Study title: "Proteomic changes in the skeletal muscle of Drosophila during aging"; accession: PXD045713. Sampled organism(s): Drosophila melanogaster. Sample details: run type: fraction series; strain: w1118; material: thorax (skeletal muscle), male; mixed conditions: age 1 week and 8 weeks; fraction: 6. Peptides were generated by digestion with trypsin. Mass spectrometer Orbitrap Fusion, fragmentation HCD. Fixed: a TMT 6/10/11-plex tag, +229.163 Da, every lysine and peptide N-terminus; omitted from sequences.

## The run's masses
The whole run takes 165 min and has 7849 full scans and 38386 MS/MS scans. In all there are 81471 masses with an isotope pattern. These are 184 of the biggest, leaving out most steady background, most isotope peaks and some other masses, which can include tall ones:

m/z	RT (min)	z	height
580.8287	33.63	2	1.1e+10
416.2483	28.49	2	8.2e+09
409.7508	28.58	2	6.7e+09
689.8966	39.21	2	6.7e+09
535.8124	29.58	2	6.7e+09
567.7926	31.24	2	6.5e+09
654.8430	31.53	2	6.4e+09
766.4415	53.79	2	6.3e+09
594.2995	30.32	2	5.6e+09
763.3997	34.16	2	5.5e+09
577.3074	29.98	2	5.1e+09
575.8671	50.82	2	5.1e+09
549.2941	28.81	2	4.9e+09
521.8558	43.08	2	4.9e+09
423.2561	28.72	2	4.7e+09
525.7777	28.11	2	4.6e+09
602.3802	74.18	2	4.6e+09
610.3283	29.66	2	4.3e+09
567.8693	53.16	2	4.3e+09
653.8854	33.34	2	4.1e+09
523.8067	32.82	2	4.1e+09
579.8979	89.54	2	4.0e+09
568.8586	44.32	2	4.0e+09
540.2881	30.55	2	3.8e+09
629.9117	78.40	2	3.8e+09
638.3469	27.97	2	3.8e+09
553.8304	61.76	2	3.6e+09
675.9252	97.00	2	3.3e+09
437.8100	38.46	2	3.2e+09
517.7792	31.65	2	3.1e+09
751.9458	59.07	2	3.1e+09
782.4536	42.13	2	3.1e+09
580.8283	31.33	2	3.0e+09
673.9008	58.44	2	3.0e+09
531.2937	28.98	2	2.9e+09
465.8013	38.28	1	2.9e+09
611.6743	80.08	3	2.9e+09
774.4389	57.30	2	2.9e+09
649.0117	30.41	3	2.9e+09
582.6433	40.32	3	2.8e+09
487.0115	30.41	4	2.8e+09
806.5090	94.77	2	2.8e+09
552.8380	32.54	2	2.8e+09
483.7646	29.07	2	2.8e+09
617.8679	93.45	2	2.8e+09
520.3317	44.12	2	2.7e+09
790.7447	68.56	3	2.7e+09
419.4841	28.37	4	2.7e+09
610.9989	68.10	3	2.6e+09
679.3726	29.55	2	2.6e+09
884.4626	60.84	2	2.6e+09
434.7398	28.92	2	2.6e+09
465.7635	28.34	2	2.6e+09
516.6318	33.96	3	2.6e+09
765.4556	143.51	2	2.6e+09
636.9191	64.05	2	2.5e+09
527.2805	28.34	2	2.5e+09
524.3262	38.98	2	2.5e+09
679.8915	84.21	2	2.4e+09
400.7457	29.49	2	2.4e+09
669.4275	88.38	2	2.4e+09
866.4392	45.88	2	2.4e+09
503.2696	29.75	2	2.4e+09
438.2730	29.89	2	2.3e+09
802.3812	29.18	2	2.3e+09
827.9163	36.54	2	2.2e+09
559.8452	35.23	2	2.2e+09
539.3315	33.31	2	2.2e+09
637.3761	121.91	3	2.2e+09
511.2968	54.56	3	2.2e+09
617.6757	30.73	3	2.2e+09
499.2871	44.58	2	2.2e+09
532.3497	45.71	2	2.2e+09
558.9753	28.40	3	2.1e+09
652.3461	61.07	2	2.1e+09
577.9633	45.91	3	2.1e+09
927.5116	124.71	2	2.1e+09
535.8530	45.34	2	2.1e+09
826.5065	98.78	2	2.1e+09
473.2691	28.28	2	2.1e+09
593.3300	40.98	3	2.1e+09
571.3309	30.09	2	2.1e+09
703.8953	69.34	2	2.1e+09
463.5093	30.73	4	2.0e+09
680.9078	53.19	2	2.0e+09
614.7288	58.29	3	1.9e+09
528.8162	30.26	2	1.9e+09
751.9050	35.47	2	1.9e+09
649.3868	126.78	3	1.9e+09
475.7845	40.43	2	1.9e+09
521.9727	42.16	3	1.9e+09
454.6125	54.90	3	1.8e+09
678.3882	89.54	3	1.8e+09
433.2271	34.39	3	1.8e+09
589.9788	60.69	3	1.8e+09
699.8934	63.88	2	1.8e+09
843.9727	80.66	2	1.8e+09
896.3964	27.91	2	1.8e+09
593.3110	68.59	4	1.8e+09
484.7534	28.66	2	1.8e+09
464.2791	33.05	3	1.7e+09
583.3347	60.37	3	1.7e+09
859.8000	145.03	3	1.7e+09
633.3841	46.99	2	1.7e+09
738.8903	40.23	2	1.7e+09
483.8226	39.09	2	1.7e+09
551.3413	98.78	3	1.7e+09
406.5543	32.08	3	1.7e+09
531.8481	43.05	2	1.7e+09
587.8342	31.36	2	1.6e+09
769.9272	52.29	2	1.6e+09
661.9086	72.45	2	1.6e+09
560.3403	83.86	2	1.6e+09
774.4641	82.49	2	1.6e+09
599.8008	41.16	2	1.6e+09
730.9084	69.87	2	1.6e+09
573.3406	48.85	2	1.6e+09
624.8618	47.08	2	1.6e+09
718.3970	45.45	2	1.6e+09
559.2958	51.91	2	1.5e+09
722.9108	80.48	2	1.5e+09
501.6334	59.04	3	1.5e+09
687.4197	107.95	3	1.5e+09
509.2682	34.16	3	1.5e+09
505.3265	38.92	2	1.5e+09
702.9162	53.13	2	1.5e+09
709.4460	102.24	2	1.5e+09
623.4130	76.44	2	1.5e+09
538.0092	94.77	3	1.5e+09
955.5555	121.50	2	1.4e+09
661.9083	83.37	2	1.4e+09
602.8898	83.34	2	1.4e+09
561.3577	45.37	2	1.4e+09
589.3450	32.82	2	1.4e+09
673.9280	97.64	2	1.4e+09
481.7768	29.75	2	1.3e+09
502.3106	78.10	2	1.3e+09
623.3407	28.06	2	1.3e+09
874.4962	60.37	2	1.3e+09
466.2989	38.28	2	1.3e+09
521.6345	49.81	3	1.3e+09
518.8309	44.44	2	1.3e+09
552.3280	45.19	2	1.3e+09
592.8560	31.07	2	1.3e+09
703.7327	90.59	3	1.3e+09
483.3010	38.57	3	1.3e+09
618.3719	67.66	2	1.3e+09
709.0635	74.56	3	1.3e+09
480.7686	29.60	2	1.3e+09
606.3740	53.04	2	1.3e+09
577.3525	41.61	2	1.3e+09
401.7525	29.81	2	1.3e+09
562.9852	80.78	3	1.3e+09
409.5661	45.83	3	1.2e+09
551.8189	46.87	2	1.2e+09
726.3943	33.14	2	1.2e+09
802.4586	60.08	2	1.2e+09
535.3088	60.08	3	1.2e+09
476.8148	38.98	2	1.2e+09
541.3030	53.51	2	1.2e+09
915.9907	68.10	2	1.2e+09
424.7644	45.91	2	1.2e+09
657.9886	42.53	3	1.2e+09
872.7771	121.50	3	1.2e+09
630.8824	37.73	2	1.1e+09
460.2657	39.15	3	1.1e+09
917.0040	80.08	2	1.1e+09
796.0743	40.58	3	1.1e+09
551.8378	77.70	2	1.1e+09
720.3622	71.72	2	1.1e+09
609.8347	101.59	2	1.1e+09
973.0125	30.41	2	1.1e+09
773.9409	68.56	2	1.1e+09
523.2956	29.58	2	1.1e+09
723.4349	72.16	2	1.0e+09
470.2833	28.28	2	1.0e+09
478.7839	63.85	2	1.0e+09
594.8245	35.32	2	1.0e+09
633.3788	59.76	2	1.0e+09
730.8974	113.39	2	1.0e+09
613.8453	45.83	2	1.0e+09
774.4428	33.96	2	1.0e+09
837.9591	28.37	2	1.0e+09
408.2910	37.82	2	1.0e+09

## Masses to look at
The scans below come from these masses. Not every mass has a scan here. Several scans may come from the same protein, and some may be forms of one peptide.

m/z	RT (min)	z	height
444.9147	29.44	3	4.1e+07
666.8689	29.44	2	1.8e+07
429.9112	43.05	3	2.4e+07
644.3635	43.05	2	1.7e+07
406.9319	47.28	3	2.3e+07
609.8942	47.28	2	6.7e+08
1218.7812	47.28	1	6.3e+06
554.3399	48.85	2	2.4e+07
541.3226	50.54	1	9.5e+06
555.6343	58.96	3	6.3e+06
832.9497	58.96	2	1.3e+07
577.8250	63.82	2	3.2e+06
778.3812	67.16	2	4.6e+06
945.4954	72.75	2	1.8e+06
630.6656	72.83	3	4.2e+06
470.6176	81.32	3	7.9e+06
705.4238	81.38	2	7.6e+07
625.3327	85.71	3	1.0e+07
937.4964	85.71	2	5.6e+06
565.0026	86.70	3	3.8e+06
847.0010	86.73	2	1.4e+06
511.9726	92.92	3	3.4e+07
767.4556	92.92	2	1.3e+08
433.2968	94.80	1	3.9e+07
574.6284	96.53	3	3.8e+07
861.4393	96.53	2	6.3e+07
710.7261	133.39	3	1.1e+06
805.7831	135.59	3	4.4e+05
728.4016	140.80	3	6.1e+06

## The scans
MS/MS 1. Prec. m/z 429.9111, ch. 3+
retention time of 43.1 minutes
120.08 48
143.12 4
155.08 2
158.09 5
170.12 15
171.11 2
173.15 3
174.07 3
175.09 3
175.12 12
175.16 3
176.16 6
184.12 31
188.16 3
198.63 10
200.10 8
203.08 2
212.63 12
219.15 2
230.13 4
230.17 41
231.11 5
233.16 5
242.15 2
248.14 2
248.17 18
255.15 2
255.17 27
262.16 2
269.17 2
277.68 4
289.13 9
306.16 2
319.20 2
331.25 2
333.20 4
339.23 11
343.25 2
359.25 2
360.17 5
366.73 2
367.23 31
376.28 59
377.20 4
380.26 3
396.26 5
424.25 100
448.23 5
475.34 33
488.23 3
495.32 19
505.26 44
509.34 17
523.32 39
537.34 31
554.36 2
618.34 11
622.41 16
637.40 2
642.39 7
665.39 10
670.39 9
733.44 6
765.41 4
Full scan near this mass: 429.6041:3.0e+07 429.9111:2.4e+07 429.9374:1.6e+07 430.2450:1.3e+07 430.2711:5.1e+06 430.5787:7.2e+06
Match: HGVFIGAAMR - 99%
Protein: Phosphoenolpyruvate carboxykinase [GTP] (Pepck2, Q7JXB5)
Annotated peaks: 120.08 imm. F; 143.12 int. IG-28; 158.09 y1-17; 171.11 int. IG; 175.09 int. AM-28; 175.12 y1; 184.12 b1^2; 200.10 int. GAA; 203.08 int. AM; 212.63 b2^2; 230.17 tag ion; 242.15 int. IGA; 262.16 b3^2; 289.13 y2-17; 306.16 y2; 339.23 a1; 360.17 y3-17; 367.23 b1; 377.20 y3; 396.26 a2; 424.25 b2; 448.23 y4; 488.23 y5-17; 495.32 a3; 505.26 y5; 523.32 b3; 618.34 y6; 642.39 a4; 670.39 b4; 765.41 y7

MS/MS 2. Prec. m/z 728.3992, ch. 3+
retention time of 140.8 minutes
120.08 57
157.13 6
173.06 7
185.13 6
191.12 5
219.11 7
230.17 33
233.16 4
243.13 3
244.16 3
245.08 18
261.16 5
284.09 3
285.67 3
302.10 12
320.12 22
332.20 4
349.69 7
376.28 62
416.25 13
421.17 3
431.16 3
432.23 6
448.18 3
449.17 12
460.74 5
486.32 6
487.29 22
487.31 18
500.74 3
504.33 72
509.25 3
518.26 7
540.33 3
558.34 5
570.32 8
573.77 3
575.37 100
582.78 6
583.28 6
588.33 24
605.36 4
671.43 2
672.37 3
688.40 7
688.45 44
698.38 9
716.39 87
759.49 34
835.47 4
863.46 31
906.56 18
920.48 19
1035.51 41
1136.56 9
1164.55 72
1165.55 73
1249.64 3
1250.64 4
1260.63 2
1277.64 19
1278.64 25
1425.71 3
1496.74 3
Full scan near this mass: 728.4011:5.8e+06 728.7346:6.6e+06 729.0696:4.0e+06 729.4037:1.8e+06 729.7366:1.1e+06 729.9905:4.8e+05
Match: WATQFGDELFALAQK - 99%
Protein: Ca[2+] channel Muscle-specific alpha2/delta subunit, isoform A (Ca-Ma2d, Q8IP22)
Annotated peaks: 120.08 imm. F; 157.13 int. AL-28; 173.06 int. GD; 185.13 int. AL; 191.12 int. FA-28; 219.11 int. FA; 230.17 tag ion; 233.16 int. LF-28; 243.13 int. EL; 244.16 y2-17^2; 245.08 int. DE; 261.16 int. LF; 284.09 int. GDE-18; 302.10 int. GDE; 320.12 int. FGD; 332.20 int. LFA; 376.28 y1; 416.25 b1; 448.18 int. QFGD; 449.17 int. FGDE; 486.32 y2-18; 487.29 b2; 487.31 y2-17; 504.33 y2; 558.34 y3-17; 570.32 b3-18; 575.37 y3; 588.33 b3; 671.43 y4-17; 688.40 a4; 688.45 y4; 698.38 b4-18; 716.39 b4; 759.49 y5; 835.47 a5; 863.46 b5; 906.56 y6; 920.48 b6; 1035.51 b7; 1136.56 a8; 1164.55 b8; 1165.55 b8 isotope; 1249.64 a9; 1250.64 a9 isotope; 1277.64 b9; 1278.64 b9 isotope

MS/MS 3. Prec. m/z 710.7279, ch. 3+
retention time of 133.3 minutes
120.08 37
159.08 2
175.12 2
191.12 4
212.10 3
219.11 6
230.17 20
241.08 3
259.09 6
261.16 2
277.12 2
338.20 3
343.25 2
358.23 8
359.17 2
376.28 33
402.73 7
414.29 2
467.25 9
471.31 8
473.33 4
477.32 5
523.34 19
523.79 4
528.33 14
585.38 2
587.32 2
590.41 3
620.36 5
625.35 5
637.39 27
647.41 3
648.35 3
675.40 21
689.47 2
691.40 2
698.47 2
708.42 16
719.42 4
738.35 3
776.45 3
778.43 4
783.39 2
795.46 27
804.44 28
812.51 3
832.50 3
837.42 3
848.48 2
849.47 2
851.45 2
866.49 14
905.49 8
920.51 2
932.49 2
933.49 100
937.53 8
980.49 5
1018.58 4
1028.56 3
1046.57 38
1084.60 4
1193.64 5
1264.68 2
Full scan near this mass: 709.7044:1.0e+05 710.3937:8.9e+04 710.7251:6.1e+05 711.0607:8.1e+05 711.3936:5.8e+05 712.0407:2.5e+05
Match: QLGFEEIFAASANFK - 99%
Protein: MIP05602p (Spn31A, Q9VL44)
Annotated peaks: 120.08 imm. F; 159.08 int. AS; 191.12 int. FA-28; 219.11 int. FA; 230.17 tag ion; 241.08 int. EE-18; 259.09 int. EE; 261.16 int. IF; 277.12 int. FE; 358.23 b1; 376.28 y1; 471.31 b2; 523.34 y2; 528.33 b3; 620.36 y3-17; 637.39 y3; 647.41 a4; 675.40 b4; 691.40 y4-17; 708.42 y4; 776.45 a5; 778.43 y5-17; 795.46 y5; 804.44 b5; 848.48 y6-18; 849.47 y6-17; 866.49 y6; 905.49 a6; 920.51 y7-17; 933.49 b6; 937.53 y7; 1018.58 a7; 1028.56 b7-18; 1046.57 b7; 1084.60 y8; 1193.64 b8; 1264.68 b9

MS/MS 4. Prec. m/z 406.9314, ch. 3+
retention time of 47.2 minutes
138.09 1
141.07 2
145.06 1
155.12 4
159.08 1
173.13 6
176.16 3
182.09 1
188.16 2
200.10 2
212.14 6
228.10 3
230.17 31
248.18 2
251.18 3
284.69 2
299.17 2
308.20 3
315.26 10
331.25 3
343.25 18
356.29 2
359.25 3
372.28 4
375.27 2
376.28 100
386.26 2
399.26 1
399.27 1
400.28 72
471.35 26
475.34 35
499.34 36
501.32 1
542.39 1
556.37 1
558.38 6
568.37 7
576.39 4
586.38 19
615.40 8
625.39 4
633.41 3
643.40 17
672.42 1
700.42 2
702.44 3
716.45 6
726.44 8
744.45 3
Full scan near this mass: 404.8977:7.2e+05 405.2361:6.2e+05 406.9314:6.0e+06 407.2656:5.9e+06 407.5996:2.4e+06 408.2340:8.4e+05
Match: LGVSGTVK - 99%
Protein: GH20802p (Dmel\CG2233, Q9W3L4)
Annotated peaks: 141.07 int. GT-18; 145.06 int. SG; 159.08 int. GT; 230.17 tag ion; 308.20 y4-18^2; 315.26 a1; 343.25 b1; 359.25 y1-17; 372.28 a2; 376.28 y1; 400.28 b2; 471.35 a3; 475.34 y2; 499.34 b3; 558.38 y3-18; 568.37 b4-18; 576.39 y3; 586.38 b4; 615.40 y4-18; 625.39 b5-18; 633.41 y4; 643.40 b5; 702.44 y5-18; 716.45 a6; 726.44 b6-18; 744.45 b6

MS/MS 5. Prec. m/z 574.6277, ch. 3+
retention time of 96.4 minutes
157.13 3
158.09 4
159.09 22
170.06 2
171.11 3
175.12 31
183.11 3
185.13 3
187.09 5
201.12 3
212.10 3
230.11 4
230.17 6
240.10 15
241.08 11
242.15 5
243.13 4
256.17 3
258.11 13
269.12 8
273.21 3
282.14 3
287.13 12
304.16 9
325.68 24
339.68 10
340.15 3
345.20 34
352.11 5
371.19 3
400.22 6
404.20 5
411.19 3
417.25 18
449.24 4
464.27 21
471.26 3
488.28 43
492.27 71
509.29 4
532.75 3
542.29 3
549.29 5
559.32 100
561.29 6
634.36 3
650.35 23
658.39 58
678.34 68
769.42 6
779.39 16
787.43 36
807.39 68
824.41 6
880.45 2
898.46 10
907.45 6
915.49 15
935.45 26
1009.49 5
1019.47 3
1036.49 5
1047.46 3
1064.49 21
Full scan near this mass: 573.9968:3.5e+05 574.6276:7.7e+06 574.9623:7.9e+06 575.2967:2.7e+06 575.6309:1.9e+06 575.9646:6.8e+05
Match: DFWEQEVAAIER - 99%
Protein: Phosphoenolpyruvate carboxykinase [GTP] (Pepck2, Q7JXB5)
Annotated peaks: 157.13 int. AI-28; 158.09 y1-17; 159.09 imm. W; 171.11 int. VA; 175.12 y1; 185.13 int. AI; 230.11 int. EQ-28; 230.17 tag ion; 240.10 int. EQ-18; 242.15 int. VAA; 243.13 int. IE; 256.17 int. AAI; 258.11 int. EQ; 287.13 y2-17; 304.16 y2; 345.20 b1; 371.19 int. EVAA; 400.22 y3-17; 417.25 y3; 449.24 y8-18^2; 464.27 a2; 471.26 y4-17; 488.28 y4; 492.27 b2; 542.29 y5-17; 559.32 y5; 650.35 a3; 658.39 y6; 678.34 b3; 769.42 y7-18; 779.39 a4; 787.43 y7; 807.39 b4; 898.46 y8-17; 907.45 a5; 915.49 y8; 935.45 b5; 1036.49 a6; 1047.46 b6-17; 1064.49 b6

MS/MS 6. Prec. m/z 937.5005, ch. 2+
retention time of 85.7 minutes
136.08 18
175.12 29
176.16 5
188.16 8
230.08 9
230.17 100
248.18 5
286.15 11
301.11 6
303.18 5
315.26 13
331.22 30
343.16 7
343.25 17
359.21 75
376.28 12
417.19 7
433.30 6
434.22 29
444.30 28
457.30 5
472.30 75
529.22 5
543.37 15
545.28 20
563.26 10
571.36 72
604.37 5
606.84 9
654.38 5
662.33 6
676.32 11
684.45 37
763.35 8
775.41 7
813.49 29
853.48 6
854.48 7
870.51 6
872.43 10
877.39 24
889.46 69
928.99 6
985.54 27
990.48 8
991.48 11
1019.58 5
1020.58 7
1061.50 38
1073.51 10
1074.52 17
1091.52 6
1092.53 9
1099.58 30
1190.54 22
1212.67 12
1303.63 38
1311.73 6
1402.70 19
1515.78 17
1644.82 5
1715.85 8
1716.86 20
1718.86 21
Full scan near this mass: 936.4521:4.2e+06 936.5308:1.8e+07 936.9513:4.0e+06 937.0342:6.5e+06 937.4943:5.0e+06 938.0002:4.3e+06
Match: ELVLEGDNLVEMQR - 99%
Protein: Acetyl-CoA carboxylase, isoform A (Acc, A1Z784)
Annotated peaks: 175.12 y1; 230.08 int. DN; 230.17 tag ion; 286.15 y2-17; 303.18 y2; 331.22 a1; 343.16 int. DNL; 359.21 b1; 417.19 y3-17; 434.22 y3; 444.30 a2; 472.30 b2; 543.37 a3; 563.26 y4; 571.36 b3; 662.33 y5; 684.45 b4; 775.41 y6; 813.49 b5; 870.51 b6; 872.43 y7-17; 889.46 y7; 928.99 precursor-17^2; 985.54 b7; 1061.50 y9; 1099.58 b8; 1190.54 y10; 1212.67 b9; 1303.63 y11; 1311.73 b10; 1402.70 y12; 1515.78 y13

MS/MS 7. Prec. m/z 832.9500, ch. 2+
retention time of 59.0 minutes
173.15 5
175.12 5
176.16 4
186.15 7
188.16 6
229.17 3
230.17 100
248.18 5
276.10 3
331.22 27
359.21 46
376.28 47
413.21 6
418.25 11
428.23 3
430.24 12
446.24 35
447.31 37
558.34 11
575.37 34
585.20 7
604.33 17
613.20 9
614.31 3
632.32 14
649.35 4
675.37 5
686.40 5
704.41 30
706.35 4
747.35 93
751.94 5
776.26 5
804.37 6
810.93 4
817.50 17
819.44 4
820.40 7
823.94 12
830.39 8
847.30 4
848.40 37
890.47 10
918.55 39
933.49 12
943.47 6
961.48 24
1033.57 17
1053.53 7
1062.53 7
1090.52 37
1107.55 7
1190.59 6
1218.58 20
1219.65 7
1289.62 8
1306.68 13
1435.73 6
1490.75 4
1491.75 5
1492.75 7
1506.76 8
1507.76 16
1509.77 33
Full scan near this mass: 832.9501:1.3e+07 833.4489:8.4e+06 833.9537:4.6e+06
Match: ESWDTLEQAK - 99%
Protein: Fatty acyl-CoA reductase (Sgp, Q9VLJ7)
Annotated peaks: 230.17 tag ion; 331.22 a1; 359.21 b1; 376.28 y1; 418.25 a2; 428.23 b2-18; 446.24 b2; 447.31 y2; 558.34 y3-17; 575.37 y3; 604.33 a3; 614.31 b3-18; 632.32 b3; 686.40 y4-18; 704.41 y4; 747.35 b4; 817.50 y5; 820.40 a5; 823.94 precursor-18^2; 830.39 b5-18; 848.40 b5; 918.55 y6; 933.49 a6; 943.47 b6-18; 961.48 b6; 1033.57 y7; 1062.53 a7; 1090.52 b7; 1190.59 a8; 1218.58 b8; 1219.65 y8; 1289.62 b9; 1306.68 y9

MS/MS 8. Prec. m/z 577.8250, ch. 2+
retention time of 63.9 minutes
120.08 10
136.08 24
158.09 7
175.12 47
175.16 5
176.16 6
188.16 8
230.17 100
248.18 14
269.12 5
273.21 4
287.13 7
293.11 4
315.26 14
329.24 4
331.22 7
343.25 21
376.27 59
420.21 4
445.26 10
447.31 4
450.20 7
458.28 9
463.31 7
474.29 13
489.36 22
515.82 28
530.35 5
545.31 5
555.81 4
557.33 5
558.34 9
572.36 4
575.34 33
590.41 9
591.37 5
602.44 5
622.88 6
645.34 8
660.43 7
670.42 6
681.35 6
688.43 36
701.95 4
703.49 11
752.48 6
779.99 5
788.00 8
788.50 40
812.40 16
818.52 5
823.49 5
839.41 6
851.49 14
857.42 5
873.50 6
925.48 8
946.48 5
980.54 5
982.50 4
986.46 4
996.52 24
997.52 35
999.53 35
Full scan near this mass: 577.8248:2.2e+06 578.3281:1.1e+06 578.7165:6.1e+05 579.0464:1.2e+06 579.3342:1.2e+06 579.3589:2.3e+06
Match: LMTLYER - 99%
Protein: Acetyl-CoA carboxylase, isoform A (Acc, A1Z784)
Annotated peaks: 136.08 imm. Y; 158.09 y1-17; 175.12 y1; 230.17 tag ion; 287.13 y2-17; 315.26 a1; 343.25 b1; 450.20 y3-17; 474.29 b2; 557.33 b3-18; 575.34 b3; 660.43 a4; 670.42 b4-18; 681.35 y5; 688.43 b4; 812.40 y6; 823.49 a5; 851.49 b5; 980.54 b6

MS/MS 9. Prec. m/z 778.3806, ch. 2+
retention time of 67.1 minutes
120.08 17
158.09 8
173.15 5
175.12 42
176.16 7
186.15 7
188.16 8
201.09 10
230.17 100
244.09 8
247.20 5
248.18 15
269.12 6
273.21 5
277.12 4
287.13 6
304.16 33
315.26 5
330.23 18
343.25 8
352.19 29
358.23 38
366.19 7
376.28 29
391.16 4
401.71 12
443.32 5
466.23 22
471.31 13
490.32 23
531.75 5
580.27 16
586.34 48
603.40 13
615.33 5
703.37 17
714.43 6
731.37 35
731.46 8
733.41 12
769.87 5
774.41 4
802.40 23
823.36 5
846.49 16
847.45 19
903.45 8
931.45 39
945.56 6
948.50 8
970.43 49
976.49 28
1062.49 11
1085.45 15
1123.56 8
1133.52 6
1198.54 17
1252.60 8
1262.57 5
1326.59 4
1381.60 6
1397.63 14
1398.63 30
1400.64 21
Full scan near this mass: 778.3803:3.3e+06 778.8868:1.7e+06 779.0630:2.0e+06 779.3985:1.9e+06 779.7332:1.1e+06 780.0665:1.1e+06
Match: QIDFNEFEER - 99%
Protein: Formin-like protein (Frl, Q9VUC6)
Annotated peaks: 120.08 imm. F; 158.09 y1-17; 175.12 y1; 230.17 tag ion; 244.09 int. NE; 277.12 int. EF; 287.13 y2-17; 304.16 y2; 330.23 a1; 358.23 b1; 391.16 int. FNE; 443.32 a2; 471.31 b2; 580.27 y4; 586.34 b3; 733.41 b4; 769.87 precursor-17^2; 823.36 y6; 847.45 b5; 948.50 a6; 970.43 y7; 976.49 b6; 1085.45 y8; 1123.56 b7; 1198.54 y9; 1252.60 b8

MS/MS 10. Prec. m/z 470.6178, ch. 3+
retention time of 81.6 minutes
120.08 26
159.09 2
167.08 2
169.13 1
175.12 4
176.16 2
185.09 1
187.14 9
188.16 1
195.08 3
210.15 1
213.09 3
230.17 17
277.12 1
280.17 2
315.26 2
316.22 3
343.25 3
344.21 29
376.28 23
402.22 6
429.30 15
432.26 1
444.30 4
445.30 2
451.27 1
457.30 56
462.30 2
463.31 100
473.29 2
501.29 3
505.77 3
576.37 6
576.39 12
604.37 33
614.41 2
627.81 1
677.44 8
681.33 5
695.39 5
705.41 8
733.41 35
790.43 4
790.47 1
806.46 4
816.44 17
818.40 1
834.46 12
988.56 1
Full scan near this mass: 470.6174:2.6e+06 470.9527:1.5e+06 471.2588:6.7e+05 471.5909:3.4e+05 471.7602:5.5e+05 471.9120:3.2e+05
Match: NLFETISK - 99%
Protein: GH20802p (Dmel\CG2233, Q9W3L4)
Annotated peaks: 120.08 imm. F; 230.17 tag ion; 277.12 int. FE; 316.22 a1; 344.21 b1; 376.28 y1; 429.30 a2; 445.30 y2-18; 457.30 b2; 463.31 y2; 576.37 a3; 576.39 y3; 604.37 b3; 677.44 y4; 705.41 a4; 733.41 b4; 806.46 a5; 816.44 b5-18; 834.46 b5

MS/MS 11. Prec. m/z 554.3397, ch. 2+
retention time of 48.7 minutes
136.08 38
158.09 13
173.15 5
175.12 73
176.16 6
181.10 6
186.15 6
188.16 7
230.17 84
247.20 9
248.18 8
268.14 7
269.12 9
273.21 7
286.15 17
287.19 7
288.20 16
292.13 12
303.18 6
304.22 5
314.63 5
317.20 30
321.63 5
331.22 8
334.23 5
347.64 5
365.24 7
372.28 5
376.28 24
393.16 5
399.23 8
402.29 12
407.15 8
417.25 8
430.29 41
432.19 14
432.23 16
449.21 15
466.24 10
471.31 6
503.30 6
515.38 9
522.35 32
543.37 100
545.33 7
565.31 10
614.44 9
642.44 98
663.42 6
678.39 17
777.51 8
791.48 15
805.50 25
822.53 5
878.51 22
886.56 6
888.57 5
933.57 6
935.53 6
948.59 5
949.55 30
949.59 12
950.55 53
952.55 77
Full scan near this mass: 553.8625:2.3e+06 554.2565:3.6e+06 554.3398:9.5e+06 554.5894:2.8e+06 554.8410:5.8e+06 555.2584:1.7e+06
Match: SILVYQR - 99%
Protein: GPI mannosyltransferase 3 (PIG-B, Q9VZM5)
Annotated peaks: 136.08 imm. Y; 158.09 y1-17; 175.12 y1; 230.17 tag ion; 286.15 y2-17; 292.13 int. YQ; 303.18 y2; 317.20 b1; 402.29 a2; 430.29 b2; 449.21 y3-17; 466.24 y3; 515.38 a3; 543.37 b3; 545.33 precursor-18^2; 565.31 y4; 614.44 a4; 642.44 b4; 678.39 y5; 777.51 a5; 791.48 y6; 805.50 b5; 933.57 b6

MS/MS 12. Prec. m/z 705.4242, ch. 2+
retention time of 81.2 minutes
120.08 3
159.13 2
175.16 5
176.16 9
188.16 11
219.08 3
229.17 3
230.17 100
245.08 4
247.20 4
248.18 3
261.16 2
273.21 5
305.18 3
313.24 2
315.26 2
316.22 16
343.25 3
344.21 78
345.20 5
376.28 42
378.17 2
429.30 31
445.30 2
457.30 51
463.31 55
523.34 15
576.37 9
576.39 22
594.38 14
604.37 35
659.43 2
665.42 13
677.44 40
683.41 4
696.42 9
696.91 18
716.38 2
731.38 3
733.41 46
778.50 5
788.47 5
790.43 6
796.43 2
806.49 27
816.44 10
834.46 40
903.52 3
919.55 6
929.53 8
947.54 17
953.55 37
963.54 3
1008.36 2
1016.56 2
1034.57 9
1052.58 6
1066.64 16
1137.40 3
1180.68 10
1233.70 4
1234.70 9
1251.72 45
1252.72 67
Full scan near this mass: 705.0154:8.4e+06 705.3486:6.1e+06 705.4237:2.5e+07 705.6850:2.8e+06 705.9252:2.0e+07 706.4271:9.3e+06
The same neutral mass as scan 10, in a different charge state and at about the same time. The peaks in common include scan 10's b2, b3, b4, b5, y1, y2, y3 and y4.
Match: NLFETISK - 99%
Protein: GH20802p (Dmel\CG2233, Q9W3L4)
Annotated peaks: 120.08 imm. F; 230.17 tag ion; 261.16 int. LF; 316.22 a1; 344.21 b1; 376.28 y1; 378.17 int. FET; 429.30 a2; 445.30 y2-18; 457.30 b2; 463.31 y2; 576.37 a3; 576.39 y3; 604.37 b3; 659.43 y4-18; 677.44 y4; 696.42 precursor-18^2; 696.91 precursor-17^2; 716.38 b4-17; 733.41 b4; 788.47 y5-18; 806.49 y5; 816.44 b5-18; 834.46 b5; 919.55 a6; 929.53 b6-18; 947.54 b6; 953.55 y6; 1016.56 b7-18; 1034.57 b7; 1066.64 y7

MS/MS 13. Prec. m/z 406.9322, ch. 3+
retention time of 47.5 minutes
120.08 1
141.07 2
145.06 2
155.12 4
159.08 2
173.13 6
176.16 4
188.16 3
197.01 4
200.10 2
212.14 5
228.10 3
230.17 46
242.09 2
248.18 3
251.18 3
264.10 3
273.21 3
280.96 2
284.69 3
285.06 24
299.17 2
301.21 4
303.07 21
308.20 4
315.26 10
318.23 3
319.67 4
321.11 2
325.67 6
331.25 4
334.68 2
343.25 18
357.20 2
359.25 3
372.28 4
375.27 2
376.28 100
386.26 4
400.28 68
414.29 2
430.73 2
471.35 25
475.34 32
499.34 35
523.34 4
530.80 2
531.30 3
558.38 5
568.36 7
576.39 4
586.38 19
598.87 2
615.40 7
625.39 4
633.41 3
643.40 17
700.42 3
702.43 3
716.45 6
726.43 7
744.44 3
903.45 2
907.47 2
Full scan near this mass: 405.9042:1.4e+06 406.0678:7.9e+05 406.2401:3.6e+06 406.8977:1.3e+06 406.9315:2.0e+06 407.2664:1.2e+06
Same precursor as scan 4 and at about the same time. Shared peaks include scan 4's b3, b4, b5, b6, y1, y2, y3 and y4.
Match: LGVSGTVK - 99%
Protein: GH20802p (Dmel\CG2233, Q9W3L4)
Annotated peaks: 141.07 int. GT-18; 145.06 int. SG; 159.08 int. GT; 230.17 tag ion; 308.20 y4-18^2; 315.26 a1; 343.25 b1; 359.25 y1-17; 372.28 a2; 376.28 y1; 400.28 b2; 471.35 a3; 475.34 y2; 499.34 b3; 558.38 y3-18; 568.36 b4-18; 576.39 y3; 586.38 b4; 615.40 y4-18; 625.39 b5-18; 633.41 y4; 643.40 b5; 702.43 y5-18; 716.45 a6; 726.43 b6-18; 744.44 b6

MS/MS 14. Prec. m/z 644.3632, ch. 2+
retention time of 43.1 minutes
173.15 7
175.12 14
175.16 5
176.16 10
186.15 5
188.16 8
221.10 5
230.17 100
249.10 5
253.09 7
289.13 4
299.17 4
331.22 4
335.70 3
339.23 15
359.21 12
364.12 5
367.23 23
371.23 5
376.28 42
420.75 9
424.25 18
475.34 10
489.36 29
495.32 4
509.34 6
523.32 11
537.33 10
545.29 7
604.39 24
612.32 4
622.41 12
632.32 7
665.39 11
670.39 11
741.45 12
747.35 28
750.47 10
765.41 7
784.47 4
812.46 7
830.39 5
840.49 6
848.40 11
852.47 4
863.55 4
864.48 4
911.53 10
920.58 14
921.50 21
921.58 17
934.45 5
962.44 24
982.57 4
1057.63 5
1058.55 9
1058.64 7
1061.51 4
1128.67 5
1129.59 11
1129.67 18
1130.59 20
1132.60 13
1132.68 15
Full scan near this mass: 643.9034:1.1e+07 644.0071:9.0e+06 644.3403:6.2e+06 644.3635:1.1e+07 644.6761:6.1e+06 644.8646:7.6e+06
Same neutral mass as scan 1, at another charge and at about the same time. Recurring here: that scan's b1, b2, b3, b4, y1 and y7.
Match: HGVFIGAAMR - 99%
Protein: Phosphoenolpyruvate carboxykinase [GTP] (Pepck2, Q7JXB5)
Annotated peaks: 175.12 y1; 230.17 tag ion; 289.13 y2-17; 339.23 a1; 367.23 b1; 420.75 b6^2; 424.25 b2; 495.32 a3; 523.32 b3; 670.39 b4; 765.41 y7; 840.49 b6; 864.48 y8; 911.53 b7; 921.50 y9; 982.57 b8
Likely co-fragmented peptide: HGIQFVK, 2+, precursor 643.90. Ions: 376.28 y1; 475.34 y2; 537.33 b3; 622.41 y3; 665.39 b4; 750.47 y4; 812.46 b5; 863.55 y5; 920.58 y6

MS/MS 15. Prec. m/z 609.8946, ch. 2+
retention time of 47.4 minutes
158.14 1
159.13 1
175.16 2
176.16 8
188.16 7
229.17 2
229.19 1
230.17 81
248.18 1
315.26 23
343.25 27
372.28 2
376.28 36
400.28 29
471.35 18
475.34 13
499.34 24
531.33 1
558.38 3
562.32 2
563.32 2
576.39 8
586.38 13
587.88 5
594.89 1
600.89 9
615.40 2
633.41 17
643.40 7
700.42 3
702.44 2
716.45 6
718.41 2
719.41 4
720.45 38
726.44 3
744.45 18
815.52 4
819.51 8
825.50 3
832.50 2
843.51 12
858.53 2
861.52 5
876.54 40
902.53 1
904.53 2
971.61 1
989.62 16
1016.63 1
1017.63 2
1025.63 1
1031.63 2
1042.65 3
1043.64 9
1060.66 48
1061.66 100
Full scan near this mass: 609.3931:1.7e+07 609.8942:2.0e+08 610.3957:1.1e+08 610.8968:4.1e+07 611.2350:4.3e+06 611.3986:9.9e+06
Same neutral mass as scan 13, in a different charge state and at about the same time. The peaks in common include that scan's b3, b4, b5, b6, y1, y2, y3 and y4.
Match: LGVSGTVK - 99%
Protein: GH20802p (Dmel\CG2233, Q9W3L4)
Annotated peaks: 230.17 tag ion; 315.26 a1; 343.25 b1; 372.28 a2; 376.28 y1; 400.28 b2; 471.35 a3; 475.34 y2; 499.34 b3; 558.38 y3-18; 576.39 y3; 586.38 b4; 600.89 precursor-18^2; 615.40 y4-18; 633.41 y4; 643.40 b5; 702.44 y5-18; 716.45 a6; 720.45 y5; 726.44 b6-18; 744.45 b6; 815.52 a7; 819.51 y6; 825.50 b7-18; 843.51 b7; 858.53 y7-18; 876.54 y7

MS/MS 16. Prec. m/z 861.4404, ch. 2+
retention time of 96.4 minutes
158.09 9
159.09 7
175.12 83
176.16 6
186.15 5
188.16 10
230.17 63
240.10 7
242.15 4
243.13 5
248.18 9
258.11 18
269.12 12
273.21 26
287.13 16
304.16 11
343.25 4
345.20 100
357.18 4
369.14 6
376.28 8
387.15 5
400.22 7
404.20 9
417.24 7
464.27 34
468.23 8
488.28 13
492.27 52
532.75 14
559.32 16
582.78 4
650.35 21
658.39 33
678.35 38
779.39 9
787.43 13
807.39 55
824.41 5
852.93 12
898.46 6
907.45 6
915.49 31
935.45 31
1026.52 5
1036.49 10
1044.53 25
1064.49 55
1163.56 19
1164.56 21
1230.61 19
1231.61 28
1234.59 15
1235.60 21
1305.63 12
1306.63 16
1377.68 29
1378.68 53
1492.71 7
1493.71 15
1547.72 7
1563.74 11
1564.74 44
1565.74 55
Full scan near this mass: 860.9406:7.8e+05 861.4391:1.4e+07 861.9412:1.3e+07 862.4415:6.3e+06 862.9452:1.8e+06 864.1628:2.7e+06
Same neutral mass as scan 5, at another charge and at about the same time. Recurring here: scan 5's y1, y2, y3, y4, y5, y6, y7 and y8.
Match: DFWEQEVAAIER - 99%
Protein: Phosphoenolpyruvate carboxykinase [GTP] (Pepck2, Q7JXB5)
Annotated peaks: 158.09 y1-17; 159.09 imm. W; 175.12 y1; 230.17 tag ion; 240.10 int. EQ-18; 242.15 int. VAA; 243.13 int. IE; 258.11 int. EQ; 287.13 y2-17; 304.16 y2; 345.20 b1; 357.18 int. QEV; 369.14 int. EQE-18; 387.15 int. EQE; 400.22 y3-17; 417.24 y3; 464.27 a2; 488.28 y4; 492.27 b2; 559.32 y5; 650.35 a3; 658.39 y6; 678.35 b3; 779.39 a4; 787.43 y7; 807.39 b4; 898.46 y8-17; 907.45 a5; 915.49 y8; 935.45 b5; 1026.52 y9-18; 1036.49 a6; 1044.53 y9; 1064.49 b6; 1163.56 b7; 1164.56 b7 isotope; 1230.61 y10; 1231.61 y10 isotope; 1234.59 b8; 1235.60 b8 isotope; 1305.63 b9; 1306.63 b9 isotope; 1377.68 y11

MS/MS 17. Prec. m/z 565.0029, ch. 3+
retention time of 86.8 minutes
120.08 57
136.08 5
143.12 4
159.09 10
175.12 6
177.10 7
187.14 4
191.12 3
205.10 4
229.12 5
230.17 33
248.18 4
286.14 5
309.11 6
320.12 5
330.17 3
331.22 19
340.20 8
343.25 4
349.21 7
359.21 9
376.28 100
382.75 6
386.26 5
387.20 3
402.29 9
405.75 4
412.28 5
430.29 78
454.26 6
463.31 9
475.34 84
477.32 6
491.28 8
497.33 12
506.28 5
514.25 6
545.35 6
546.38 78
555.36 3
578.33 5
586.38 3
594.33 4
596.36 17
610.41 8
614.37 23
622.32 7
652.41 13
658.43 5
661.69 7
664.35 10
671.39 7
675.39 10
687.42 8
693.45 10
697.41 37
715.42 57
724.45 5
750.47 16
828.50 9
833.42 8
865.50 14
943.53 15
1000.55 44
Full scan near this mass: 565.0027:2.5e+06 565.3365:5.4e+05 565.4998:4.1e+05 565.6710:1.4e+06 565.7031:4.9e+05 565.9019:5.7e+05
Match: TVPSTLDGFAVK - 99%
Protein: CG6459 protein (CG6459, A0APE4)
Annotated peaks: 120.08 imm. F; 177.10 int. GF-28; 205.10 int. GF; 229.12 int. LD; 230.17 tag ion; 286.14 int. PST; 320.12 int. DGF; 330.17 int. TLD; 331.22 b1; 376.28 y1; 402.29 a2; 412.28 b2-18; 430.29 b2; 475.34 y2; 514.25 int. PSTLD; 546.38 y3; 586.38 a4; 596.36 b4-18; 614.37 b4; 687.42 a5; 693.45 y4; 697.41 b5-18; 715.42 b5; 750.47 y5; 828.50 b6; 865.50 y6; 943.53 b7; 1000.55 b8

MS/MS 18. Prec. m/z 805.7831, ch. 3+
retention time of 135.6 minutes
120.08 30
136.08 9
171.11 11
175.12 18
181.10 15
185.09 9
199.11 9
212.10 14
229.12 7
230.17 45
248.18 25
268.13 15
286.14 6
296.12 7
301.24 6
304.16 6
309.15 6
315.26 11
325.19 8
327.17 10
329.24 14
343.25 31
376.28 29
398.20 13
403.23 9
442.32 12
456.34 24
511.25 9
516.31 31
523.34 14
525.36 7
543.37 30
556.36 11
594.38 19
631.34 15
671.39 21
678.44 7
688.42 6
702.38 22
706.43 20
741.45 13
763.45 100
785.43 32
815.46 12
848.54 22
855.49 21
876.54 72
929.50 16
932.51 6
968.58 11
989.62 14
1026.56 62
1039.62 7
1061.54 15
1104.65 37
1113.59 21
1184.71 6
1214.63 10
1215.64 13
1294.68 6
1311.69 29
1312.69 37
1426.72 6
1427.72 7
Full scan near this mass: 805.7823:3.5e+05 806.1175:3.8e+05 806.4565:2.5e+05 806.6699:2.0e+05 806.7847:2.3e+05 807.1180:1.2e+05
Match: LLSYGLIDPTSPNLADIVER - 99%
Protein: Golgi-specific brefeldin A-resistance guanine nucleotide exchange factor 1 (garz, A1Z8W8)
Annotated peaks: 136.08 imm. Y; 171.11 int. GL; 175.12 y1; 181.10 int. PT-18; 185.09 int. SP; 199.11 int. PT; 212.10 int. PN; 229.12 int. ID; 230.17 tag ion; 268.13 int. PTS-18; 286.14 int. PTS; 304.16 y2; 315.26 a1; 325.19 int. PNL; 343.25 b1; 403.23 y3; 456.34 b2; 511.25 int. PNLAD; 516.31 y4; 525.36 b3-18; 543.37 b3; 631.34 y5; 678.44 a4; 688.42 b4-18; 702.38 y6; 706.43 b4; 763.45 b5; 815.46 y7; 848.54 a6; 876.54 b6; 929.50 y8; 989.62 b7; 1026.56 y9; 1104.65 b8; 1113.59 y10; 1214.63 y11; 1215.64 y11 isotope; 1311.69 y12; 1312.69 y12 isotope; 1426.72 y13; 1427.72 y13 isotope

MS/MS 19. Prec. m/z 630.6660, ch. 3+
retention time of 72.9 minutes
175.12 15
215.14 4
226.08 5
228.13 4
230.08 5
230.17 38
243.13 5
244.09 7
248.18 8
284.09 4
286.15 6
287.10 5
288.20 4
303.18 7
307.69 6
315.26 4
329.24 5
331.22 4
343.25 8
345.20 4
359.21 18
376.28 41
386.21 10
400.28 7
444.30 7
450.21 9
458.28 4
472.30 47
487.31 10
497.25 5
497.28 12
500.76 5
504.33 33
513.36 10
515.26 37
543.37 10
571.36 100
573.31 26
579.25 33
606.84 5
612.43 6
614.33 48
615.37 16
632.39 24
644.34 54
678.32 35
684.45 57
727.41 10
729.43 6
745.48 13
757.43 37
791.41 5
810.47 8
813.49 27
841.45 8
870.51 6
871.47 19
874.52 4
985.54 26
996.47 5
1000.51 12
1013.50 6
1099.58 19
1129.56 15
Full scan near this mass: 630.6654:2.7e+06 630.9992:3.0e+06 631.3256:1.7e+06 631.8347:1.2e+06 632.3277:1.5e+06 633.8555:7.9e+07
Relative to scan 6, this peptide measures about 15.99 Da heavier. Recurring here: that scan's b3, b4, b5, b6, b7, b8, y1 and y2. Moved by the same mass: that scan's y3 to 450.21, y4 to 579.25, y5 to 678.32, y6 to 791.41.
Match: ELVLEGDNLVEM[+15.9949]QR - 99%
Protein: Acetyl-CoA carboxylase, isoform A (Acc, A1Z784)
Annotated peaks: 175.12 y1; 215.14 int. LE-28; 228.13 int. NL; 230.08 int. DN; 230.17 tag ion; 243.13 int. LE; 286.15 y2-17; 287.10 int. GDN; 303.18 y2; 331.22 a1; 359.21 b1; 386.21 y3-64; 444.30 a2; 450.21 y3; 472.30 b2; 515.26 y4-64; 543.37 a3; 571.36 b3; 579.25 y4; 614.33 y5-64; 678.32 y5; 684.45 b4; 727.41 y6-64; 791.41 y6; 813.49 b5; 841.45 y7-64; 870.51 b6; 985.54 b7; 1013.50 y9-64; 1099.58 b8

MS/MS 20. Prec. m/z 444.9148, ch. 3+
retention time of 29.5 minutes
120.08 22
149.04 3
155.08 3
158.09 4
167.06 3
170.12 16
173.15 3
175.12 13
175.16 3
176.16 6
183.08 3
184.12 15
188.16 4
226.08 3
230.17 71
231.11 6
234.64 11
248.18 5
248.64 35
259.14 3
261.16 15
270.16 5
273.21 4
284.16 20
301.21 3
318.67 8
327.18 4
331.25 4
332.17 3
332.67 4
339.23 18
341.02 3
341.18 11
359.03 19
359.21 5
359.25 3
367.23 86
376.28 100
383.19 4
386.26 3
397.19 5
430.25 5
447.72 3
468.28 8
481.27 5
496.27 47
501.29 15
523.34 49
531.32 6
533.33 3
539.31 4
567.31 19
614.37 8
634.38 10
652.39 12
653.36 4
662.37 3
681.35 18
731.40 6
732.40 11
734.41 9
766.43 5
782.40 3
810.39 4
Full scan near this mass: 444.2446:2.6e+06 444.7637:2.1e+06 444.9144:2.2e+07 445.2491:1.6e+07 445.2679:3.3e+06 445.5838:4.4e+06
Match: HEANEFK - 99%
Protein: Ca[2+] channel Muscle-specific alpha2/delta subunit, isoform A (Ca-Ma2d, Q8IP22)
Annotated peaks: 120.08 imm. F; 184.12 b1^2; 230.17 tag ion; 248.64 b2^2; 284.16 b3^2; 332.17 b4-18^2; 332.67 b4-17^2; 339.23 a1; 341.18 b4^2; 359.25 y1-17; 367.23 b1; 376.28 y1; 397.19 b5-17^2; 468.28 a2; 496.27 b2; 523.34 y2; 539.31 a3; 567.31 b3; 634.38 y3-18; 652.39 y3; 653.36 a4; 681.35 b4; 766.43 y4; 782.40 a5; 810.39 b5

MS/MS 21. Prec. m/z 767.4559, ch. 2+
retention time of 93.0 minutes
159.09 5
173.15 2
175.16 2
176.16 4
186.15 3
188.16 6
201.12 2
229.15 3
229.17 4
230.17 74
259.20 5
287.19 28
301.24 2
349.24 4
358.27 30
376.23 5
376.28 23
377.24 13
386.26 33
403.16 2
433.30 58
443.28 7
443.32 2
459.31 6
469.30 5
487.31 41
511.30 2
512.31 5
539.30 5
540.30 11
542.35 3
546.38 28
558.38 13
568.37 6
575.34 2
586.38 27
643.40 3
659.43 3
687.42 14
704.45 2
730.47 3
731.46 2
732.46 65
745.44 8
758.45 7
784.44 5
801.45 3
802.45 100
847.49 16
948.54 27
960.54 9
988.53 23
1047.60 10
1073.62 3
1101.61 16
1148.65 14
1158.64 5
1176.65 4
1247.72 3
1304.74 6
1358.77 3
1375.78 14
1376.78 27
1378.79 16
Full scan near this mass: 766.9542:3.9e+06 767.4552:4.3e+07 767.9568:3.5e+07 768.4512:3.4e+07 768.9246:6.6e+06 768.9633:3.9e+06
Match: GVTVTDWLGK - 99%
Protein: Phosphoenolpyruvate carboxykinase [GTP] (Pepck2, Q7JXB5)
Annotated peaks: 159.09 imm. W; 201.12 int. VT; 230.17 tag ion; 259.20 a1; 287.19 b1; 358.27 a2; 376.28 y1; 386.26 b2; 403.16 int. TDW; 433.30 y2; 459.31 a3; 469.30 b3-18; 487.31 b3; 546.38 y3; 558.38 a4; 568.37 b4-18; 586.38 b4; 659.43 a5; 687.42 b5; 732.46 y4; 758.45 precursor-18^2; 784.44 b6-18; 802.45 b6; 847.49 y5; 948.54 y6; 960.54 a7; 988.53 b7; 1047.60 y7; 1073.62 a8; 1101.61 b8; 1148.65 y8; 1158.64 b9; 1247.72 y9

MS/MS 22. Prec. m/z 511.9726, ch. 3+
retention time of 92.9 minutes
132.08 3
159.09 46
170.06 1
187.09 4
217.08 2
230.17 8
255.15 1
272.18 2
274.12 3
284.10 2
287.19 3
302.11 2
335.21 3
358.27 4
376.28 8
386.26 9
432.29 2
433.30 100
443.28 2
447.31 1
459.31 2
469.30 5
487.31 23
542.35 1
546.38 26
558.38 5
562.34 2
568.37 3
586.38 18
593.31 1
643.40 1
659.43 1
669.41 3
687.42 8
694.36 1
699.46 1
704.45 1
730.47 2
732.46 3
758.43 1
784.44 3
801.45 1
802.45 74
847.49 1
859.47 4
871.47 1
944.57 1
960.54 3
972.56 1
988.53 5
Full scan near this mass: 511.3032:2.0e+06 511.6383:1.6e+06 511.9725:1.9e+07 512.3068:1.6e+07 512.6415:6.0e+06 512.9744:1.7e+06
The same neutral mass as scan 21, in a different charge state and at about the same time. The peaks in common include scan 21's b5, b6, b7, y1, y2, y3, y4 and y5.
Match: GVTVTDWLGK - 99%
Protein: Phosphoenolpyruvate carboxykinase [GTP] (Pepck2, Q7JXB5)
Annotated peaks: 159.09 imm. W; 217.08 int. TD; 230.17 tag ion; 274.12 int. DW-28; 287.19 b1; 302.11 int. DW; 358.27 a2; 376.28 y1; 386.26 b2; 433.30 y2; 459.31 a3; 469.30 b3-18; 487.31 b3; 546.38 y3; 558.38 a4; 568.37 b4-18; 586.38 b4; 659.43 a5; 669.41 b5-18; 687.42 b5; 732.46 y4; 784.44 b6-18; 802.45 b6; 847.49 y5; 960.54 a7; 988.53 b7

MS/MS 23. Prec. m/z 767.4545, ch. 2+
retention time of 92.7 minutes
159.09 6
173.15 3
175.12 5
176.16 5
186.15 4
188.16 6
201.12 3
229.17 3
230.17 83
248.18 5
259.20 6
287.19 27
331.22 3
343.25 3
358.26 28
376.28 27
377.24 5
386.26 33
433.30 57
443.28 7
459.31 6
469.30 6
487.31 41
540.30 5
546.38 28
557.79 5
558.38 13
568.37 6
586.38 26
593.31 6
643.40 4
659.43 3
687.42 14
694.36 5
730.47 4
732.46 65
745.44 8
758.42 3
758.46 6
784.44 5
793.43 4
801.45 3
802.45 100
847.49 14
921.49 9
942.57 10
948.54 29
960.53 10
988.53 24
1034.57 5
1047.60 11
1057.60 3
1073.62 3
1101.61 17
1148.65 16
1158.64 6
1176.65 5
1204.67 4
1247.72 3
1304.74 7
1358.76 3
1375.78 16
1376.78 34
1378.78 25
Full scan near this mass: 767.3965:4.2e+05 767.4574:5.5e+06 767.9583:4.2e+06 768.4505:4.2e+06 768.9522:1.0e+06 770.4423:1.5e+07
Same neutral mass as scan 22, in a different charge state and at about the same time. Recurring here: that scan's b5, b6, b7, y1, y2, y3, y4 and y5.
Match: GVTVTDWLGK - 99%
Protein: Phosphoenolpyruvate carboxykinase [GTP] (Pepck2, Q7JXB5)
Annotated peaks: 159.09 imm. W; 201.12 int. VT; 230.17 tag ion; 259.20 a1; 287.19 b1; 358.26 a2; 376.28 y1; 386.26 b2; 433.30 y2; 459.31 a3; 469.30 b3-18; 487.31 b3; 546.38 y3; 558.38 a4; 568.37 b4-18; 586.38 b4; 659.43 a5; 687.42 b5; 732.46 y4; 758.46 precursor-18^2; 784.44 b6-18; 802.45 b6; 847.49 y5; 948.54 y6; 960.53 a7; 988.53 b7; 1047.60 y7; 1073.62 a8; 1101.61 b8; 1148.65 y8; 1158.64 b9; 1247.72 y9

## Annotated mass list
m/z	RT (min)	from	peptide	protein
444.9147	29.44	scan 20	HEANEFK	Ca-Ma2d
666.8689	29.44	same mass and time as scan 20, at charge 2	HEANEFK	Ca-Ma2d
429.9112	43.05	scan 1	HGVFIGAAMR	Pepck2
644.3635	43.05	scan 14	HGVFIGAAMR	Pepck2
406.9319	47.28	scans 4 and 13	LGVSGTVK	GH20802p (Q9W3L4)
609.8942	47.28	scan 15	LGVSGTVK	GH20802p (Q9W3L4)
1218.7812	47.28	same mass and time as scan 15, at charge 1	LGVSGTVK	GH20802p (Q9W3L4)
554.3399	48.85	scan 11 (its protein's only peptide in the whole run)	SILVYQR	PIG-B (rests on one peptide)
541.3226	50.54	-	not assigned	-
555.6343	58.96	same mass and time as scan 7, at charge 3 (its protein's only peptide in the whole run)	ESWDTLEQAK	Sgp (rests on one peptide)
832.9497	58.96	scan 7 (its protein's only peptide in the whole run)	ESWDTLEQAK	Sgp (rests on one peptide)
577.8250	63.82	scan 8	LMTLYER	Acc
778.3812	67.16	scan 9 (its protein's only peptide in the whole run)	QIDFNEFEER	Frl (rests on one peptide)
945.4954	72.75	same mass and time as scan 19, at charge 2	ELVLEGDNLVEM[+15.9949]QR	Acc
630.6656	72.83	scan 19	ELVLEGDNLVEM[+15.9949]QR	Acc
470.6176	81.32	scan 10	NLFETISK	GH20802p (Q9W3L4)
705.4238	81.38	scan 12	NLFETISK	GH20802p (Q9W3L4)
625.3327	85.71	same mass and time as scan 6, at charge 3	ELVLEGDNLVEMQR	Acc
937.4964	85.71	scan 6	ELVLEGDNLVEMQR	Acc
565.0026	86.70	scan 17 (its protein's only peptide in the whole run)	TVPSTLDGFAVK	CG6459 protein (A0APE4) (rests on one peptide)
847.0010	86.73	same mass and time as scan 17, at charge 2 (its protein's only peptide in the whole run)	TVPSTLDGFAVK	CG6459 protein (A0APE4) (rests on one peptide)
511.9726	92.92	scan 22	GVTVTDWLGK	Pepck2
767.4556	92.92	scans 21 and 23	GVTVTDWLGK	Pepck2
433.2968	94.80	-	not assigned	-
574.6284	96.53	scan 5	DFWEQEVAAIER	Pepck2
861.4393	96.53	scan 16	DFWEQEVAAIER	Pepck2
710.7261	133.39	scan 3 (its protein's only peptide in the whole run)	QLGFEEIFAASANFK	Spn31A (rests on one peptide)
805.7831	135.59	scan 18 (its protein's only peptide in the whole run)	LLSYGLIDPTSPNLADIVER	garz (rests on one peptide)
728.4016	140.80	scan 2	WATQFGDELFALAQK	Ca-Ma2d

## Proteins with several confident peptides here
- Scans 1, 5, 14, 16, 21, 22 and 23: 3 peptides of Phosphoenolpyruvate carboxykinase [GTP] (Pepck2, Q7JXB5). These scans cover residues 398-407, 470-479 and 599-610 of its 638 residues.
- Scans 2 and 20: 2 peptides of Ca[2+] channel Muscle-specific alpha2/delta subunit, isoform A (Ca-Ma2d, Q8IP22). These scans cover residues 58-72 and 625-631 of its 1215 residues.
- Scans 4, 10, 12, 13 and 15: 2 peptides of GH20802p (Dmel\CG2233, Q9W3L4). These scans cover residues 199-206 and 279-286 of its 414 residues.
- Scans 6, 8 and 19: 2 peptides of Acetyl-CoA carboxylase, isoform A (Acc, A1Z784). These scans cover residues 1057-1063 and 1768-1781 of its 2482 residues.